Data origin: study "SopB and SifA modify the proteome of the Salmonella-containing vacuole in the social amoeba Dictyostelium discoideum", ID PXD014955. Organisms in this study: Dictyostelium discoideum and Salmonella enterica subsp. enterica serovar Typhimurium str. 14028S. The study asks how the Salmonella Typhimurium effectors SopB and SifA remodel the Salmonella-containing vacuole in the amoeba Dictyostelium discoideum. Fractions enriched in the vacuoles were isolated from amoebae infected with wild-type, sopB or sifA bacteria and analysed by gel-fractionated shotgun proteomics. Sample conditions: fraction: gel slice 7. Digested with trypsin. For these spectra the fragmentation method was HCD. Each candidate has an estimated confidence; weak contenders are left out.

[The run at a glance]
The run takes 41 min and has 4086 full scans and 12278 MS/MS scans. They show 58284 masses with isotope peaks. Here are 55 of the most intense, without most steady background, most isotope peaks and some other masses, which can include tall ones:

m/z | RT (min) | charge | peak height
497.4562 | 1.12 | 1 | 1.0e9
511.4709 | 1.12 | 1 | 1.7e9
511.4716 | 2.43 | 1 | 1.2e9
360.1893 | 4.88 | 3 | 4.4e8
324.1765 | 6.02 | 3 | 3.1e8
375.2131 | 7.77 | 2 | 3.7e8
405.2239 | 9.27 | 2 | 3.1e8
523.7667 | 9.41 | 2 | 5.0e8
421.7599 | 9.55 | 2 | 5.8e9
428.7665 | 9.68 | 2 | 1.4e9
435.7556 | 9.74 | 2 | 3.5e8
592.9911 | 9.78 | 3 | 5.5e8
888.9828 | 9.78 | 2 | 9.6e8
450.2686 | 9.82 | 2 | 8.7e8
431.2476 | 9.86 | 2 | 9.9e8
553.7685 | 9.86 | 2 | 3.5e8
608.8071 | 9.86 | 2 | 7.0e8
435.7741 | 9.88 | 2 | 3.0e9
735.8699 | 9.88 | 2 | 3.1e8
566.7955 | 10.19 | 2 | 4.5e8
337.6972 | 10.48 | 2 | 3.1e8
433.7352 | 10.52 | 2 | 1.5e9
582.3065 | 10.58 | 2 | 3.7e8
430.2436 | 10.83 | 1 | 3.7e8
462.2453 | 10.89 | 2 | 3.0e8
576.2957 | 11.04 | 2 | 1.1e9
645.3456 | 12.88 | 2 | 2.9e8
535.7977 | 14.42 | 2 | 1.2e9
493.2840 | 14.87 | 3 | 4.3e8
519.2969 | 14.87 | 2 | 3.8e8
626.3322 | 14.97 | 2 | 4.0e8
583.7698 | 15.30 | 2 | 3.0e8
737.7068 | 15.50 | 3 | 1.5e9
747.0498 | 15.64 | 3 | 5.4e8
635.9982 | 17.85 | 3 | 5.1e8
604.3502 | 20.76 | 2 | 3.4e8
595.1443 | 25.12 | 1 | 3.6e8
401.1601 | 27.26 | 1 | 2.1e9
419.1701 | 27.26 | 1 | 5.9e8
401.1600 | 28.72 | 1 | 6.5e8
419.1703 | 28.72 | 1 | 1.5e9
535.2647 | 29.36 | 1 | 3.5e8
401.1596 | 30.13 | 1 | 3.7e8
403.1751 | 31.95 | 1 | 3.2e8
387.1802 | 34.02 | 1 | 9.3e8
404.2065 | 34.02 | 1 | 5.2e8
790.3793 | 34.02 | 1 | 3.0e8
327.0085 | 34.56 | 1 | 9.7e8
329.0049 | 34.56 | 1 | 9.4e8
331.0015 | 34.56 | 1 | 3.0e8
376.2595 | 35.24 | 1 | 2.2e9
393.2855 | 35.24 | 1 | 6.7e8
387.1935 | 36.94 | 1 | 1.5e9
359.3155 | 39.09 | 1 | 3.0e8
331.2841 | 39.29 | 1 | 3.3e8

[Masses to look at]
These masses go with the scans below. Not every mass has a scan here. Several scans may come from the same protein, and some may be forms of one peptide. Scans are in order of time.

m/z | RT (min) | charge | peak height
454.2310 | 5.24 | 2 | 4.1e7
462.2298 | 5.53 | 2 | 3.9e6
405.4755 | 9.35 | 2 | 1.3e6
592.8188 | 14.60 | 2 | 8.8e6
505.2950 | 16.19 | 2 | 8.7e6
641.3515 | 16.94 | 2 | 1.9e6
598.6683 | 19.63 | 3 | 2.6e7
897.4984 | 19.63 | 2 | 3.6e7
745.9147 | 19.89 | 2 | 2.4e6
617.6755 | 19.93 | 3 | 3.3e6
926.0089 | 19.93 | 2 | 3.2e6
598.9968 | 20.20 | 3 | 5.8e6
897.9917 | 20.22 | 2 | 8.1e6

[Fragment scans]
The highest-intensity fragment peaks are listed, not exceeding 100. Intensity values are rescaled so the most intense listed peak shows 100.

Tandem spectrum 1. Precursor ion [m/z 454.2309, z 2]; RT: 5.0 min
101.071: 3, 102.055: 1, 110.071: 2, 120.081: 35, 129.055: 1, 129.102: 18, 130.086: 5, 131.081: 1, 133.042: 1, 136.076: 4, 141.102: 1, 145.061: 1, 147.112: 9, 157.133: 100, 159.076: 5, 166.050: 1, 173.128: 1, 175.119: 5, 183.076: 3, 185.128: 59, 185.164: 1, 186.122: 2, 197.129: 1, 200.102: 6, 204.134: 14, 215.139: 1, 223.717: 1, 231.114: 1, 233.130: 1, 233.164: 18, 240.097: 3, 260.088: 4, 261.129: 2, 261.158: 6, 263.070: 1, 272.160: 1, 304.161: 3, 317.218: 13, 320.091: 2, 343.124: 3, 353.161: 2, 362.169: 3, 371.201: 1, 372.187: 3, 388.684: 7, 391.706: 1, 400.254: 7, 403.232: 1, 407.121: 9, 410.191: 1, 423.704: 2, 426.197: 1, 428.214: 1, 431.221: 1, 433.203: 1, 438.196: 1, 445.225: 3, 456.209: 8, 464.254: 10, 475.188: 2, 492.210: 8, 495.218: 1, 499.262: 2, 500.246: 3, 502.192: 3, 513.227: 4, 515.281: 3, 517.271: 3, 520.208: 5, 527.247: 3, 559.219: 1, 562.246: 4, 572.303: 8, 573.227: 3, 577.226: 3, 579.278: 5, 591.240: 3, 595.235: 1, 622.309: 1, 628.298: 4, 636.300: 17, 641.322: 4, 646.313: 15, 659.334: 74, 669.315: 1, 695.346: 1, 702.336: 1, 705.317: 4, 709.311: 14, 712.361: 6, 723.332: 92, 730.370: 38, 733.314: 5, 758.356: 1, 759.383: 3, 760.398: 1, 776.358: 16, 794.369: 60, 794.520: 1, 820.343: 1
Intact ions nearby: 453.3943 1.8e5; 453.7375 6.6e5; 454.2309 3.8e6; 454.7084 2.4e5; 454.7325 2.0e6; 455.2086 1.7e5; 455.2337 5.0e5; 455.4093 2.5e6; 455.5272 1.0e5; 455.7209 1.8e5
Proposed peptides:
#1 IASGDM(ox)LGK [0.99]
From: Probable malate dehydrogenase 2, mitochondrial (mdhB, Q54D04)
Fragment ions: 147.112 (y(1)); 204.134 (y(2)); 317.218 (y(3)); 464.254 (y(4)); 579.278 (y(5)); 636.300 (y(6)); 723.332 (y(7)); 362.169 (y(7)^2); 794.369 (y(8)); 185.128 (b(2)); 272.160 (b(3)); 591.240 (b(6)); 129.102 (y(1)-H2O); 130.086 (y(1)-NH3); 186.122 (y(2)-H2O); 400.254 (y(4)-CH4SO); 515.281 (y(5)-CH4SO); 572.303 (y(6)-CH4SO); 659.334 (y(7)-CH4SO); 705.317 (y(7)-H2O); 353.161 (y(7)-H2O^2); 730.370 (y(8)-CH4SO); 776.358 (y(8)-H2O); 388.684 (y(8)-H2O^2); 426.197 (b(5)-H2O); 527.247 (b(6)-CH4SO); 573.227 (b(6)-H2O); 157.133 (a(2)); 445.225 (prec-H2O^2); 131.081 (int(AS-CO)); 145.061 (int(SG)); 159.076 (int(AS)); 260.088 (int(SGD)); 263.070 (int(DM(ox))); 320.091 (int(GDM(ox))); 407.121 (int(SGDM(ox)))

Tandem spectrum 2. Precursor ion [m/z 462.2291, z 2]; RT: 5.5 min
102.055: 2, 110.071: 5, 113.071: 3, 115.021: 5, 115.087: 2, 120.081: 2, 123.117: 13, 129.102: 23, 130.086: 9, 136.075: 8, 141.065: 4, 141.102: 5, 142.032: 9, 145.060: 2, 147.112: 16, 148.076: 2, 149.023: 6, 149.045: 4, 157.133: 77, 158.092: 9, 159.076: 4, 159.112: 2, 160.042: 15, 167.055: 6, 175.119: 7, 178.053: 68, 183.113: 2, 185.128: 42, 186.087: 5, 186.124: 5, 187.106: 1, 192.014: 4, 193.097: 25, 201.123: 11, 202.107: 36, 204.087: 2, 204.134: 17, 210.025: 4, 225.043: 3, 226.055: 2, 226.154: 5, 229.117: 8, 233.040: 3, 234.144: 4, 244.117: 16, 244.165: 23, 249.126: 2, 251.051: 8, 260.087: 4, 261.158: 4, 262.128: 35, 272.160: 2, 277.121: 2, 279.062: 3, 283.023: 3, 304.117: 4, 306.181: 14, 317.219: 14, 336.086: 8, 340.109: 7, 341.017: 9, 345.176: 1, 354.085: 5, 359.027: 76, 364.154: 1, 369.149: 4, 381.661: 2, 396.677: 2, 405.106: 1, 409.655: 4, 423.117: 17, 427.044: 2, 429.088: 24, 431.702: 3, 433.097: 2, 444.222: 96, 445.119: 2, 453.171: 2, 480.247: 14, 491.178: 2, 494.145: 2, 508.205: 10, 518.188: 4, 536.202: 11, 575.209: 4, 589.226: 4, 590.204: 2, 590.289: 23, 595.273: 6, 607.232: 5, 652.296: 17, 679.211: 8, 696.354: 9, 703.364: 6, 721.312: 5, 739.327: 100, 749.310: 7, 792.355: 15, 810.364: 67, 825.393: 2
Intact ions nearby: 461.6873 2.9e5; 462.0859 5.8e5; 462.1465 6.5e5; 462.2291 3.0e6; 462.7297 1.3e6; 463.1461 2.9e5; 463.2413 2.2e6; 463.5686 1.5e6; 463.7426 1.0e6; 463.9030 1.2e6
Against scan 1, the neutral mass is about 16.00 Da heavier. The peaks in common include scan 1's b(2), b(3), y(1), y(2) and y(3). Moved by the same mass: that scan's b(6) to 607.232, y(4) to 480.247, y(5) to 595.273, y(6) to 652.296, y(7) to 739.327.
Proposed peptides:
#1 IASGDM(diox)LGK [0.90]
From: Probable malate dehydrogenase 2, mitochondrial (mdhB, Q54D04)
Fragment ions: 147.112 (y(1)); 204.134 (y(2)); 317.219 (y(3)); 480.247 (y(4)); 595.273 (y(5)); 652.296 (y(6)); 739.327 (y(7)); 810.364 (y(8)); 185.128 (b(2)); 272.160 (b(3)); 607.232 (b(6)); 129.102 (y(1)-H2O); 130.086 (y(1)-NH3); 186.124 (y(2)-H2O); 187.106 (y(2)-NH3); 721.312 (y(7)-H2O); 792.355 (y(8)-H2O); 396.677 (y(8)-H2O^2); 589.226 (b(6)-H2O); 157.133 (a(2)); 244.165 (a(3)); 260.087 (int(SGD)); 336.086 (int(GDM(diox))); 423.117 (int(SGDM(diox)))

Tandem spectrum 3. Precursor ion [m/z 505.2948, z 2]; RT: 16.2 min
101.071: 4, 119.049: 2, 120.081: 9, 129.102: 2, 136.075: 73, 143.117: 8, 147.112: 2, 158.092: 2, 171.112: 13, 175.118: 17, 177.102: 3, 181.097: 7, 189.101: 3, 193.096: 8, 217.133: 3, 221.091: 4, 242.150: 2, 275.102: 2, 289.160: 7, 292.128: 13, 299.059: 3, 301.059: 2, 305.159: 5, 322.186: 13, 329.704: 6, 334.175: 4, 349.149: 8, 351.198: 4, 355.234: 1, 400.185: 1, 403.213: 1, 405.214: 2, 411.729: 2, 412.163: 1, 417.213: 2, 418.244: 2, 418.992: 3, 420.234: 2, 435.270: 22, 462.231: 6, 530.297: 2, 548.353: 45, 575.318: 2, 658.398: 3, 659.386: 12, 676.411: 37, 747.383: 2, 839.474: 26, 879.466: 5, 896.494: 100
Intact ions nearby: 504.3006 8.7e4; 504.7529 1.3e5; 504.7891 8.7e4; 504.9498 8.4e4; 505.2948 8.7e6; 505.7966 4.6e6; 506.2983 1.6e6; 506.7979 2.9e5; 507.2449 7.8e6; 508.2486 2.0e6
Proposed peptides:
#1 IGYQLLFR [0.99]
From: Probable malate dehydrogenase 2, mitochondrial (mdhB, Q54D04)
Fragment ions: 175.118 (y(1)); 322.186 (y(2)); 435.270 (y(3)); 548.353 (y(4)); 676.411 (y(5)); 839.474 (y(6)); 896.494 (y(7)); 171.112 (b(2)); 334.175 (b(3)); 462.231 (b(4)); 575.318 (b(5)); 158.092 (y(1)-NH3); 305.159 (y(2)-NH3); 418.244 (y(3)-NH3); 659.386 (y(5)-NH3); 411.729 (y(6)-NH3^2); 879.466 (y(7)-NH3); 143.117 (a(2)); 193.096 (int(GY-CO)); 221.091 (int(GY)); 242.150 (int(QL)); 292.128 (int(YQ)); 349.149 (int(GYQ)); 355.234 (int(QLL)); 405.214 (int(YQL)); 101.071 (imm(Q)); 120.081 (imm(F)); 136.075 (imm(Y))

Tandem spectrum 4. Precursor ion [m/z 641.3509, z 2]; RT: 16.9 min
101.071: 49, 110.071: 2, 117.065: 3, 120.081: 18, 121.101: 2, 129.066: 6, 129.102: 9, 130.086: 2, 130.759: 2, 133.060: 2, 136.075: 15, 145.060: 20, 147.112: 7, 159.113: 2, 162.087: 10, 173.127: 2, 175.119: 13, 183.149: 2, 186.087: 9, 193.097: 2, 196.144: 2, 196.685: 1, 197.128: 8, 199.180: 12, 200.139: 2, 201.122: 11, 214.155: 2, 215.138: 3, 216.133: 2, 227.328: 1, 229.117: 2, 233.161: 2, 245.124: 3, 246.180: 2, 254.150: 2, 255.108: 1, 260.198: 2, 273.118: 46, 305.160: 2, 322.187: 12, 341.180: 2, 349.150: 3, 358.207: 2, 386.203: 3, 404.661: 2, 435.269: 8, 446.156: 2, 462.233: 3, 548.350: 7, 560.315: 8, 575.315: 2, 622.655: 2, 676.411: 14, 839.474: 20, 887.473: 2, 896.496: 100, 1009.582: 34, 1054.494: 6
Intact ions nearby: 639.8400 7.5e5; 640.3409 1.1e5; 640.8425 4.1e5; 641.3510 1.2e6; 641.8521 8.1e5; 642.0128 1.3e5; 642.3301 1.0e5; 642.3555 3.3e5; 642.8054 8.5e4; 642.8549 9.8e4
Relative to scan 3, the neutral mass is about 272.11 Da heavier. Recurring here: that scan's y(1), y(2), y(3), y(4), y(5), y(6) and y(7).
Proposed peptides:
#1 SGQIGYQLLFR [0.99]
From: Probable malate dehydrogenase 2, mitochondrial (mdhB, Q54D04)
Fragment ions: 175.119 (y(1)); 322.187 (y(2)); 435.269 (y(3)); 548.350 (y(4)); 676.411 (y(5)); 839.474 (y(6)); 896.496 (y(7)); 1009.582 (y(8)); 145.060 (b(2)); 273.118 (b(3)); 386.203 (b(4)); 305.160 (y(2)-NH3); 255.108 (b(3)-H2O); 117.065 (a(2)); 245.124 (a(3)); 358.207 (a(4)); 186.087 (int(GQ)); 349.150 (int(GYQ)); 462.233 (int(QIGY)); 101.071 (imm(Q)); 120.081 (imm(F)); 136.075 (imm(Y))

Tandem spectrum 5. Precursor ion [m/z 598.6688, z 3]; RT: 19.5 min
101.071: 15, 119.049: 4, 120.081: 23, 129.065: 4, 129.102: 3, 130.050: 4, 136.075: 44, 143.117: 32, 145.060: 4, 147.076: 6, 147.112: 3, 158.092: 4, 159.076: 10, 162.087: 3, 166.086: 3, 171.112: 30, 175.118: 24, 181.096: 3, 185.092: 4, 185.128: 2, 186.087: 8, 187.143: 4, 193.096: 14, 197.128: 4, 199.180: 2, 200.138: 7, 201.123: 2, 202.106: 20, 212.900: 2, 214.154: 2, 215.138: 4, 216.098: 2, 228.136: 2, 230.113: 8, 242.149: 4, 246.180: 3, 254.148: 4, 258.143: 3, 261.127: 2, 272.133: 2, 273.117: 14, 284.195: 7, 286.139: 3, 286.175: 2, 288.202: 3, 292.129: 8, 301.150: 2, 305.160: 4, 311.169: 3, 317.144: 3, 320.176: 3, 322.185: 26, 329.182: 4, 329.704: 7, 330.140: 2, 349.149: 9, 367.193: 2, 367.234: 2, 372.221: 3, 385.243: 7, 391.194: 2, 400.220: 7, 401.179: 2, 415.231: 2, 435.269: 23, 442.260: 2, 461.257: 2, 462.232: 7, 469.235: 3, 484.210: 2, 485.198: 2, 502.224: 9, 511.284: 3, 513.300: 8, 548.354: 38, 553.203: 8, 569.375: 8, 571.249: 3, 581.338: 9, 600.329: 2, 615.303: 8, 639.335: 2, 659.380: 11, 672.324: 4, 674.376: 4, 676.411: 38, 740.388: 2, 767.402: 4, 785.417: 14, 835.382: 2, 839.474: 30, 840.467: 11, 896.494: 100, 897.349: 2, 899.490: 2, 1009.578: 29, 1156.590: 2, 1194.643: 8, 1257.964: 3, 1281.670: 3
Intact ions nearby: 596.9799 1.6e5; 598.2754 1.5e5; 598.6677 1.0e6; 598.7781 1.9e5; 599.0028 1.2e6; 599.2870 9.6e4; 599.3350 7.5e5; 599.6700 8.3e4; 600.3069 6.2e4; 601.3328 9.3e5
Relative to scan 4, this peptide measures about 512.30 Da heavier. The peaks in common include that scan's y(1), y(2), y(3), y(4), y(5), y(6), y(7) and y(8). Moved by the same mass: scan 4's b(3) to 785.417 (b(9) here).
Proposed peptides:
#1 VAITGASGQIGYQLLFR [0.99]
From: Probable malate dehydrogenase 2, mitochondrial (mdhB, Q54D04)
Fragment ions: 175.118 (y(1)); 322.185 (y(2)); 435.269 (y(3)); 548.354 (y(4)); 676.411 (y(5)); 839.474 (y(6)); 896.494 (y(7)); 1009.578 (y(8)); 171.112 (b(2)); 284.195 (b(3)); 385.243 (b(4)); 442.260 (b(5)); 513.300 (b(6)); 600.329 (b(7)); 785.417 (b(9)); 158.092 (y(1)-NH3); 305.160 (y(2)-NH3); 659.380 (y(5)-NH3); 367.234 (b(4)-H2O); 767.402 (b(9)-H2O); 143.117 (a(2)); 129.065 (int(GA)); 145.060 (int(SG)); 159.076 (int(TG)); 185.128 (int(AI)); 186.087 (int(GQ)); 187.143 (int(IT-CO)); 197.128 (int(IT-H2O)); 214.154 (int(QI-CO)); 215.138 (int(IT)); 216.098 (int(GAS)); 230.113 (int(TGA)); 242.149 (int(QI)); 273.117 (int(SGQ)); 286.175 (int(AIT)); 292.129 (int(YQ)); 317.144 (int(TGAS)); 349.149 (int(GYQ)); 462.232 (int(QIGY)); 101.071 (imm(Q)); 120.081 (imm(F)); 136.075 (imm(Y))

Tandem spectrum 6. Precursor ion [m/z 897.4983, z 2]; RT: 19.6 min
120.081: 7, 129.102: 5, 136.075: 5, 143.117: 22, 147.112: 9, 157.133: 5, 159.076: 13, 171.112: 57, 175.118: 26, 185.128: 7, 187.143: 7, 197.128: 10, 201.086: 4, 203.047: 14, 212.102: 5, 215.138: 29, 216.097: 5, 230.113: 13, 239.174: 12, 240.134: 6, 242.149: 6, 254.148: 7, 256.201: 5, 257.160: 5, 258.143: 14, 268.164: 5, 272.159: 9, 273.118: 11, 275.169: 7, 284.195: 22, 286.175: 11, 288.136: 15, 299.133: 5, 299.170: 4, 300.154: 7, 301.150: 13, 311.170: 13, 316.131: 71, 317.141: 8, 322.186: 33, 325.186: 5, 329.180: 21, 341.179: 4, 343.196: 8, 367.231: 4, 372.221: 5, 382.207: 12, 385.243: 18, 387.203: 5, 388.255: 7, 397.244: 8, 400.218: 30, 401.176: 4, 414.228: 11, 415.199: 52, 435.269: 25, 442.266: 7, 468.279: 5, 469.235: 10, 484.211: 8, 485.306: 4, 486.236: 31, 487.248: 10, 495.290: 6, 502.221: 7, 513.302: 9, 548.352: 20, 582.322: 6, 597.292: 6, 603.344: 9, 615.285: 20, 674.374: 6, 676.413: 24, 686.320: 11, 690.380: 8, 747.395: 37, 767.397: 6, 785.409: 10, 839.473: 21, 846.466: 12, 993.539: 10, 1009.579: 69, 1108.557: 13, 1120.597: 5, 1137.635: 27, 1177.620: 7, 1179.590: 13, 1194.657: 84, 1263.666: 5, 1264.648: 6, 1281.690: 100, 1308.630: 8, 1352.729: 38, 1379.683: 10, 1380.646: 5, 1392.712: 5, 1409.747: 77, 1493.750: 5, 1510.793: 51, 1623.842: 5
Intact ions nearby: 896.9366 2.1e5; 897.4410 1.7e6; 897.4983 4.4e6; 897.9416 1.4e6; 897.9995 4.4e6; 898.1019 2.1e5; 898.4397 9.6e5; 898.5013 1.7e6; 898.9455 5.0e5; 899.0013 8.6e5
The same neutral mass as scan 5, in a different charge state and at about the same time. The peaks in common include that scan's b(9), y(1), y(2), y(3), y(4), y(5), y(6) and y(8).
Proposed peptides:
#1 VAITGASGQIGYQLLFR [0.99]
From: Probable malate dehydrogenase 2, mitochondrial (mdhB, Q54D04)
Fragment ions: 175.118 (y(1)); 322.186 (y(2)); 435.269 (y(3)); 548.352 (y(4)); 676.413 (y(5)); 839.473 (y(6)); 1009.579 (y(8)); 1137.635 (y(9)); 1194.657 (y(10)); 1281.690 (y(11)); 1352.729 (y(12)); 1409.747 (y(13)); 1510.793 (y(14)); 171.112 (b(2)); 284.195 (b(3)); 385.243 (b(4)); 442.266 (b(5)); 513.302 (b(6)); 785.409 (b(9)); 1177.620 (y(10)-NH3); 1392.712 (y(13)-NH3); 747.395 (y(14)-NH3^2); 367.231 (b(4)-H2O); 495.290 (b(6)-H2O); 582.322 (b(7)-H2O); 767.397 (b(9)-H2O); 143.117 (a(2)); 256.201 (a(3)); 485.306 (a(6)); 157.133 (int(AI-CO)); 159.076 (int(TG)); 185.128 (int(AI)); 187.143 (int(IT-CO)); 197.128 (int(IT-H2O)); 212.102 (int(TGA-H2O)); 215.138 (int(IT)); 216.097 (int(GAS)); 230.113 (int(TGA)); 242.149 (int(QI)); 254.148 (int(ITG-H2O)); 268.164 (int(AIT-H2O)); 272.159 (int(ITG)); 273.118 (int(SGQ)); 286.175 (int(AIT)); 299.170 (int(GQI)); 343.196 (int(AITG)); 120.081 (imm(F)); 136.075 (imm(Y))

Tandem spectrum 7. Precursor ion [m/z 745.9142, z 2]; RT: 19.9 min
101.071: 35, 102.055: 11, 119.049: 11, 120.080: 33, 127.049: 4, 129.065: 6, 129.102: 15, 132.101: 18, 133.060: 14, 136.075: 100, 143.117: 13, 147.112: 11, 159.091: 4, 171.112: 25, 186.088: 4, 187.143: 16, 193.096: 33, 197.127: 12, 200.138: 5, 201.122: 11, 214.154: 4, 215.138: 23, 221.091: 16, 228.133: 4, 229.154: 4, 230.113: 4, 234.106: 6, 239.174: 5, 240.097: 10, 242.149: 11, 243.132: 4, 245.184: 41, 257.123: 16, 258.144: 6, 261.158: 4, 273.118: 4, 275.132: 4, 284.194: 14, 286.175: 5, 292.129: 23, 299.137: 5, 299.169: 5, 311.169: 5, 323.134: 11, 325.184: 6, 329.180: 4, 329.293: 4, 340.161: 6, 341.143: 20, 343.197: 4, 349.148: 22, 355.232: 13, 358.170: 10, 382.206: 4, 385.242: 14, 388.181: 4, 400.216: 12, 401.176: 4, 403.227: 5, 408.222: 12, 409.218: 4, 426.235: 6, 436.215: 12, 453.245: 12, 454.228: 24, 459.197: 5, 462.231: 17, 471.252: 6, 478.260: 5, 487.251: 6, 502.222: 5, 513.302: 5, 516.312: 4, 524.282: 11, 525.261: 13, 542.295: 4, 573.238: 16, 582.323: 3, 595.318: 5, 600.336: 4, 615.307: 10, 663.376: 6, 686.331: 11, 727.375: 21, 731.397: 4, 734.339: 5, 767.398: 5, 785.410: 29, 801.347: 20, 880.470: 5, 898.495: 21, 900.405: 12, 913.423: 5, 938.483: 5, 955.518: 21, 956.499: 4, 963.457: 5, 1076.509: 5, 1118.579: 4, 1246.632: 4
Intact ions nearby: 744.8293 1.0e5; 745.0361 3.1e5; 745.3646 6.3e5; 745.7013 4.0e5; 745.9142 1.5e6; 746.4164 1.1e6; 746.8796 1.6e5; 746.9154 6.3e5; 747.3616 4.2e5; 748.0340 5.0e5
Relative to scan 6, this peptide measures about 303.17 Da lighter. Recurring here: scan 6's b(2), b(3), b(4), b(6) and b(9). Shifted by that mass: scan 6's y(3) to 132.101 (y(1) here), y(4) to 245.184 (y(2) here).
Proposed peptides:
#1 VAITGASGQIGYQLL [0.99]
From: Probable malate dehydrogenase 2, mitochondrial (mdhB, Q54D04)
Fragment ions: 132.101 (y(1)); 245.184 (y(2)); 171.112 (b(2)); 284.194 (b(3)); 385.242 (b(4)); 513.302 (b(6)); 600.336 (b(7)); 785.410 (b(9)); 898.495 (b(10)); 955.518 (b(11)); 1118.579 (b(12)); 1246.632 (b(13)); 355.232 (y(3)-H2O); 582.323 (b(7)-H2O); 767.398 (b(9)-H2O); 938.483 (b(11)-NH3); 143.117 (a(2)); 230.113 (int(TGA)); 273.118 (int(SGQ)); 286.175 (int(AIT)); 299.169 (int(GQI)); 343.197 (int(AITG)); 349.148 (int(GYQ)); 462.231 (int(QIGY)); 101.071 (imm(Q)); 136.075 (imm(Y))

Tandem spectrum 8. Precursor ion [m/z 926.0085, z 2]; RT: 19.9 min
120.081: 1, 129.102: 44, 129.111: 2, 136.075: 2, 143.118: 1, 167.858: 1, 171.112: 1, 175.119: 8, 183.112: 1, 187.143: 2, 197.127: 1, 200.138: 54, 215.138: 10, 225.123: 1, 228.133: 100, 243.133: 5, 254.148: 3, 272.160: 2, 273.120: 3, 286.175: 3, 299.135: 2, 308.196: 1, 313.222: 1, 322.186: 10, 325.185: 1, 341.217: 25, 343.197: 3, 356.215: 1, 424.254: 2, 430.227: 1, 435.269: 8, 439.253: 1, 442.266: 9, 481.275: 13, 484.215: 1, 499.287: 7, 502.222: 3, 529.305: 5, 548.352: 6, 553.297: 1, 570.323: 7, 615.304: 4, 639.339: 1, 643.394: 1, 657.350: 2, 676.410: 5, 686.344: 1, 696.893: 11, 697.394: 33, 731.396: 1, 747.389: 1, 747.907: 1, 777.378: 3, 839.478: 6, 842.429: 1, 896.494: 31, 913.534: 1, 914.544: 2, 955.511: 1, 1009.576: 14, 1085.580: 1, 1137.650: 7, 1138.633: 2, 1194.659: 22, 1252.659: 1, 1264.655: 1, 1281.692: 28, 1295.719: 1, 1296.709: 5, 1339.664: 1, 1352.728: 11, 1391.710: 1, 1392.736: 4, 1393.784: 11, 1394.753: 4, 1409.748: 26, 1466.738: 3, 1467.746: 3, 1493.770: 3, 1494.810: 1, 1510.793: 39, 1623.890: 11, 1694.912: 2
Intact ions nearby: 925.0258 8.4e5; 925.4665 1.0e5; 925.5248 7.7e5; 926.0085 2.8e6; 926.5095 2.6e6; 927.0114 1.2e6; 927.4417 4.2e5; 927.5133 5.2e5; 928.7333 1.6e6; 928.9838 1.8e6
Against scan 5, this peptide measures about 57.02 Da heavier. Shared peaks include scan 5's y(1), y(2), y(3), y(4), y(5), y(6), y(7) and y(8). Moved by the same mass: that scan's b(2) to 228.133, b(3) to 341.217, b(4) to 442.266, b(5) to 499.287, b(6) to 570.323.
Proposed peptides:
#1 (cam)-VAITGASGQIGYQLLFR [0.85]
From: Probable malate dehydrogenase 2, mitochondrial (mdhB, Q54D04)
Fragment ions: 175.119 (y(1)); 322.186 (y(2)); 435.269 (y(3)); 548.352 (y(4)); 676.410 (y(5)); 839.478 (y(6)); 896.494 (y(7)); 1009.576 (y(8)); 1137.650 (y(9)); 1194.659 (y(10)); 1281.692 (y(11)); 1352.728 (y(12)); 1409.748 (y(13)); 1510.793 (y(14)); 1623.890 (y(15)); 1694.912 (y(16)); 228.133 (b(2)); 341.217 (b(3)); 442.266 (b(4)); 499.287 (b(5)); 570.323 (b(6)); 657.350 (b(7)); 842.429 (b(9)); 955.511 (b(10)); 1264.655 (y(11)-NH3); 1392.736 (y(13)-NH3); 1493.770 (y(14)-NH3); 747.389 (y(14)-NH3^2); 424.254 (b(4)-H2O); 481.275 (b(5)-H2O); 639.339 (b(7)-H2O); 129.102 (a(1)); 200.138 (a(2)); 313.222 (a(3)); 143.118 (int(IG-CO)); 171.112 (int(IG)); 187.143 (int(IT-CO)); 197.127 (int(IT-H2O)); 215.138 (int(IT)); 254.148 (int(ITG-H2O)); 272.160 (int(ITG)); 273.120 (int(SGQ)); 286.175 (int(AIT)); 343.197 (int(AITG)); 120.081 (imm(F)); 129.111 (imm(R)); 136.075 (imm(Y))

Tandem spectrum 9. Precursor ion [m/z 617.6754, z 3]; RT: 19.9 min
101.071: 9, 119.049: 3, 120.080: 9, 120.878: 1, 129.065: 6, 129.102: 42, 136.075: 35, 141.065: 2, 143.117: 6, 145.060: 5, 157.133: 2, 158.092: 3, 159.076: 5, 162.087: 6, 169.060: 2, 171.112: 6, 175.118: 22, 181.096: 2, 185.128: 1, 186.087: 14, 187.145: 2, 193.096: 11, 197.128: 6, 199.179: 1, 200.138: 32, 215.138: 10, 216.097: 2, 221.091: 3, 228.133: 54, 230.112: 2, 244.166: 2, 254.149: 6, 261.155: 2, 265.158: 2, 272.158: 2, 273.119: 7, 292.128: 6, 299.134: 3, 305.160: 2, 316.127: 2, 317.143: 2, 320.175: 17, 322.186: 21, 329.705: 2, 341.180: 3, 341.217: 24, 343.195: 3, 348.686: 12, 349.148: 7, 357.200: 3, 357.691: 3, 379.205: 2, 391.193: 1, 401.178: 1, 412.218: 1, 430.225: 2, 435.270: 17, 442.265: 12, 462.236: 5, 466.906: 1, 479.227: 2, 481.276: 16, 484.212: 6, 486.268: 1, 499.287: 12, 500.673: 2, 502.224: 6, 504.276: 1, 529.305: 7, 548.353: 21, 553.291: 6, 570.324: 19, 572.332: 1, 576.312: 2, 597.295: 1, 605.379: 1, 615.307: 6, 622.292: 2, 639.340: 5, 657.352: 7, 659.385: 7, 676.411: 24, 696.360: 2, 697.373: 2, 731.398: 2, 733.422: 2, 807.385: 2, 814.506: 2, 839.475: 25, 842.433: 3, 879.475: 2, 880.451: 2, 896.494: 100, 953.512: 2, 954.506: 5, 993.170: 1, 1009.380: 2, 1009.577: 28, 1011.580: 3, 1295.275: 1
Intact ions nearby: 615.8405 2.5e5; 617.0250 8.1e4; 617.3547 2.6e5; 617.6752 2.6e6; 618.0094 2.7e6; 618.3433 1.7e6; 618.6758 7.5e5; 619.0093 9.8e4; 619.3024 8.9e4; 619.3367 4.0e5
Same neutral mass as scan 8, at another charge and at about the same time. The peaks in common include that scan's y(1), y(2), y(3), y(4), y(5), y(6), y(7) and y(8).
Proposed peptides:
#1 (cam)-VAITGASGQIGYQLLFR [0.75]
From: Probable malate dehydrogenase 2, mitochondrial (mdhB, Q54D04), if the peptide is right
Fragment ions: 175.118 (y(1)); 322.186 (y(2)); 435.270 (y(3)); 548.353 (y(4)); 676.411 (y(5)); 839.475 (y(6)); 896.494 (y(7)); 1009.577 (y(8)); 228.133 (b(2)); 341.217 (b(3)); 442.265 (b(4)); 499.287 (b(5)); 570.324 (b(6)); 657.352 (b(7)); 842.433 (b(9)); 158.092 (y(1)-NH3); 305.160 (y(2)-NH3); 659.385 (y(5)-NH3); 879.475 (y(7)-NH3); 481.276 (b(5)-H2O); 639.340 (b(7)-H2O); 696.360 (b(8)-H2O); 129.102 (a(1)); 200.138 (a(2)); 129.065 (int(GA)); 141.065 (int(TG-H2O)); 143.117 (int(IG-CO)); 145.060 (int(SG)); 157.133 (int(AI-CO)); 159.076 (int(TG)); 171.112 (int(IG)); 185.128 (int(AI)); 186.087 (int(GQ)); 187.145 (int(IT-CO)); 193.096 (int(GY-CO)); 197.128 (int(IT-H2O)); 215.138 (int(IT)); 216.097 (int(GAS)); 221.091 (int(GY)); 230.112 (int(TGA)); 254.149 (int(ITG-H2O)); 272.158 (int(ITG)); 273.119 (int(SGQ)); 292.128 (int(YQ)); 317.143 (int(TGAS)); 343.195 (int(AITG)); 349.148 (int(GYQ)); 462.236 (int(QIGY)); 101.071 (imm(Q)); 120.080 (imm(F)); 136.075 (imm(Y))

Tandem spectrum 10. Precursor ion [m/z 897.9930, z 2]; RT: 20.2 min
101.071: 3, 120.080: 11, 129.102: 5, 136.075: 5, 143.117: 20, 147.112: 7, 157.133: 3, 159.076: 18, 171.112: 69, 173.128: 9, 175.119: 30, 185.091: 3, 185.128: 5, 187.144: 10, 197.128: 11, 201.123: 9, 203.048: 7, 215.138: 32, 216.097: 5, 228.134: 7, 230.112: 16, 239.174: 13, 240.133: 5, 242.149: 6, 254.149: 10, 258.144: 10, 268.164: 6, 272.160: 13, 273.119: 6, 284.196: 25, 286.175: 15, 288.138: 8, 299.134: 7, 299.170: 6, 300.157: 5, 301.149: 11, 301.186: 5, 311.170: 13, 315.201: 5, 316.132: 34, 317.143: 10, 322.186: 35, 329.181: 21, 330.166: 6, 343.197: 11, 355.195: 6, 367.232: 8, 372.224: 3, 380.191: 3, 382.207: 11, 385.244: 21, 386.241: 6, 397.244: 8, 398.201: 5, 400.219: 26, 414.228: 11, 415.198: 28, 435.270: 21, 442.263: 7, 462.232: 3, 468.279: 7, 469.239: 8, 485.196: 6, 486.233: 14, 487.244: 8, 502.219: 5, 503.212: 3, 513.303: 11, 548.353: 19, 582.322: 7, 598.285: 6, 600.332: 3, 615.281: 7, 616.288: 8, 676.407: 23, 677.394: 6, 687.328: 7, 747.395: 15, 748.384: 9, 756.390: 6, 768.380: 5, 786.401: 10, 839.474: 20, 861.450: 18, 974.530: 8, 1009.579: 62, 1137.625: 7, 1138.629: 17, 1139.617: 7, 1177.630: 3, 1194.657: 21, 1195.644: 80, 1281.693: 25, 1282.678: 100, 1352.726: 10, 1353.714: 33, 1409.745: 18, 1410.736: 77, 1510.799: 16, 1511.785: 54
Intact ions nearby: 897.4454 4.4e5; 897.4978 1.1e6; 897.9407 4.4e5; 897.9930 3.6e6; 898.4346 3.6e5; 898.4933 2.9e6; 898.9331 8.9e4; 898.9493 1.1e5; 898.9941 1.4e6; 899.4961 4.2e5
Compared with scan 5, the neutral mass is about 0.99 Da heavier. Recurring here: that scan's b(7), y(1), y(2), y(3), y(4), y(5), y(6) and y(8). Moved by the same mass: scan 5's b(9) to 786.401.
Proposed peptides:
#1 VAITGASGQ(deam)IGYQLLFR [0.99]
From: Probable malate dehydrogenase 2, mitochondrial (mdhB, Q54D04)
Fragment ions: 175.119 (y(1)); 322.186 (y(2)); 435.270 (y(3)); 548.353 (y(4)); 676.407 (y(5)); 839.474 (y(6)); 1009.579 (y(8)); 1138.629 (y(9)); 1195.644 (y(10)); 1282.678 (y(11)); 1353.714 (y(12)); 1410.736 (y(13)); 1511.785 (y(14)); 756.390 (y(14)^2); 171.112 (b(2)); 284.196 (b(3)); 385.244 (b(4)); 442.263 (b(5)); 513.303 (b(6)); 600.332 (b(7)); 786.401 (b(9)); 747.395 (y(14)-H2O^2); 367.232 (b(4)-H2O); 582.322 (b(7)-H2O); 768.380 (b(9)-H2O); 143.117 (a(2)); 157.133 (int(AI-CO)); 159.076 (int(TG)); 185.128 (int(AI)); 187.144 (int(IT-CO)); 197.128 (int(IT-H2O)); 215.138 (int(IT)); 216.097 (int(GAS)); 230.112 (int(TGA)); 242.149 (int(QL)); 254.149 (int(ITG-H2O)); 268.164 (int(AIT-H2O)); 272.160 (int(ITG)); 273.119 (int(GASG)); 286.175 (int(AIT)); 300.157 (int(GQ(deam)I)); 317.143 (int(TGAS)); 343.197 (int(AITG)); 462.232 (int(IGYQ)); 101.071 (imm(Q)); 120.080 (imm(F)); 136.075 (imm(Y))

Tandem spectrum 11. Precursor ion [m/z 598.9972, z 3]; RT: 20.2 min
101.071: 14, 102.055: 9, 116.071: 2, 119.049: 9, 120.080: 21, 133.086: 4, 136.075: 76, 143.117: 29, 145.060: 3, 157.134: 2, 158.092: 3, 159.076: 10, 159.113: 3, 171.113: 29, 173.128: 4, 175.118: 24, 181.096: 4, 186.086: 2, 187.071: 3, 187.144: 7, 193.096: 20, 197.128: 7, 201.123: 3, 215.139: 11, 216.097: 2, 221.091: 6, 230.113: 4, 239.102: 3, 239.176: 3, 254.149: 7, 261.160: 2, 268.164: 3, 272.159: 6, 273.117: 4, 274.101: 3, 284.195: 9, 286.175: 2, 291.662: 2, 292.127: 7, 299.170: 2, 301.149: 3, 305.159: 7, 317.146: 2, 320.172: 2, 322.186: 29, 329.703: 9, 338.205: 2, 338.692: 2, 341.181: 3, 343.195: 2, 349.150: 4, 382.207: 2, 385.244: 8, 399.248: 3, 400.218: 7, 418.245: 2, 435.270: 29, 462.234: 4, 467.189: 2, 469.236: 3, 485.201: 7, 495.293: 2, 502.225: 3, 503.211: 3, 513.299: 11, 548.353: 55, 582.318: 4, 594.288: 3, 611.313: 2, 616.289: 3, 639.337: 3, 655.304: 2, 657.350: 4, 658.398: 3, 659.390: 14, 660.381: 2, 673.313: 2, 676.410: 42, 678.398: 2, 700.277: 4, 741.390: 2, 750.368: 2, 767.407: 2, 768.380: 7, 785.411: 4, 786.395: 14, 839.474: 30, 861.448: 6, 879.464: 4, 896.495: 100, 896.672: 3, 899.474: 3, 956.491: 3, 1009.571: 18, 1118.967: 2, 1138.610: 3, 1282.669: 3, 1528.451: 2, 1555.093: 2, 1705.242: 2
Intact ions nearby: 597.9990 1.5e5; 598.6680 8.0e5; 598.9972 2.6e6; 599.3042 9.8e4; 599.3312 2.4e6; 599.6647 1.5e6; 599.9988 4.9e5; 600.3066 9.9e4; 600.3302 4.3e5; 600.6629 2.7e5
The same neutral mass as scan 10, at another charge and at about the same time. The peaks in common include scan 10's y(2), y(3), y(4), y(5), y(6), y(8), y(9) and y(11).
Proposed peptides:
#1 VAITGASGQ(deam)IGYQLLFR [0.99]
From: Probable malate dehydrogenase 2, mitochondrial (mdhB, Q54D04)
Fragment ions: 175.118 (y(1)); 322.186 (y(2)); 435.270 (y(3)); 548.353 (y(4)); 676.410 (y(5)); 839.474 (y(6)); 896.495 (y(7)); 1009.571 (y(8)); 1138.610 (y(9)); 1282.669 (y(11)); 171.113 (b(2)); 284.195 (b(3)); 385.244 (b(4)); 513.299 (b(6)); 657.350 (b(8)); 786.395 (b(9)); 899.474 (b(10)); 956.491 (b(11)); 158.092 (y(1)-NH3); 305.159 (y(2)-NH3); 418.245 (y(3)-NH3); 659.390 (y(5)-NH3); 879.464 (y(7)-NH3); 495.293 (b(6)-H2O); 582.318 (b(7)-H2O); 639.337 (b(8)-H2O); 768.380 (b(9)-H2O); 143.117 (a(2)); 145.060 (int(SG)); 159.076 (int(TG)); 187.071 (int(GQ(deam))); 187.144 (int(IT-CO)); 193.096 (int(GY-CO)); 197.128 (int(IT-H2O)); 215.139 (int(IT)); 216.097 (int(GAS)); 221.091 (int(GY)); 230.113 (int(TGA)); 254.149 (int(ITG-H2O)); 261.160 (int(LF)); 268.164 (int(AIT-H2O)); 272.159 (int(ITG)); 273.117 (int(GASG)); 274.101 (int(SGQ(deam))); 286.175 (int(AIT)); 292.127 (int(YQ)); 317.146 (int(TGAS)); 343.195 (int(AITG)); 349.150 (int(GYQ)); 462.234 (int(IGYQ)); 101.071 (imm(Q)); 120.080 (imm(F)); 136.075 (imm(Y))

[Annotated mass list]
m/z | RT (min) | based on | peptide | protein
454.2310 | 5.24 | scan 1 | IASGDM(ox)LGK | mdhB
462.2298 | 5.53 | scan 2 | IASGDM(diox)LGK | mdhB
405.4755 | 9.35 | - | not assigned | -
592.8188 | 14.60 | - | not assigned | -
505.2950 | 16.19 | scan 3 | IGYQLLFR | mdhB
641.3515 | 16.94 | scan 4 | SGQIGYQLLFR | mdhB
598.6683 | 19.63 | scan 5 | VAITGASGQIGYQLLFR | mdhB
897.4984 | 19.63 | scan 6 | VAITGASGQIGYQLLFR | mdhB
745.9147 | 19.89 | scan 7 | VAITGASGQIGYQLL | mdhB
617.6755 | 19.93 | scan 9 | (cam)-VAITGASGQIGYQLLFR (uncertain) | mdhB, if the peptide is right
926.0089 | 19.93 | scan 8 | (cam)-VAITGASGQIGYQLLFR | mdhB
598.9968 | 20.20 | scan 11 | VAITGASGQ(deam)IGYQLLFR | mdhB
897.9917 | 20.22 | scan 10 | VAITGASGQ(deam)IGYQLLFR | mdhB

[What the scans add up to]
- Scans 1, 2, 3, 4, 5, 6, 7, 8, 10 and 11: 5 peptides of Probable malate dehydrogenase 2, mitochondrial (mdhB, Q54D04). These scans cover residues 27-52 of its 348 residues. Scan 9 may belong here too.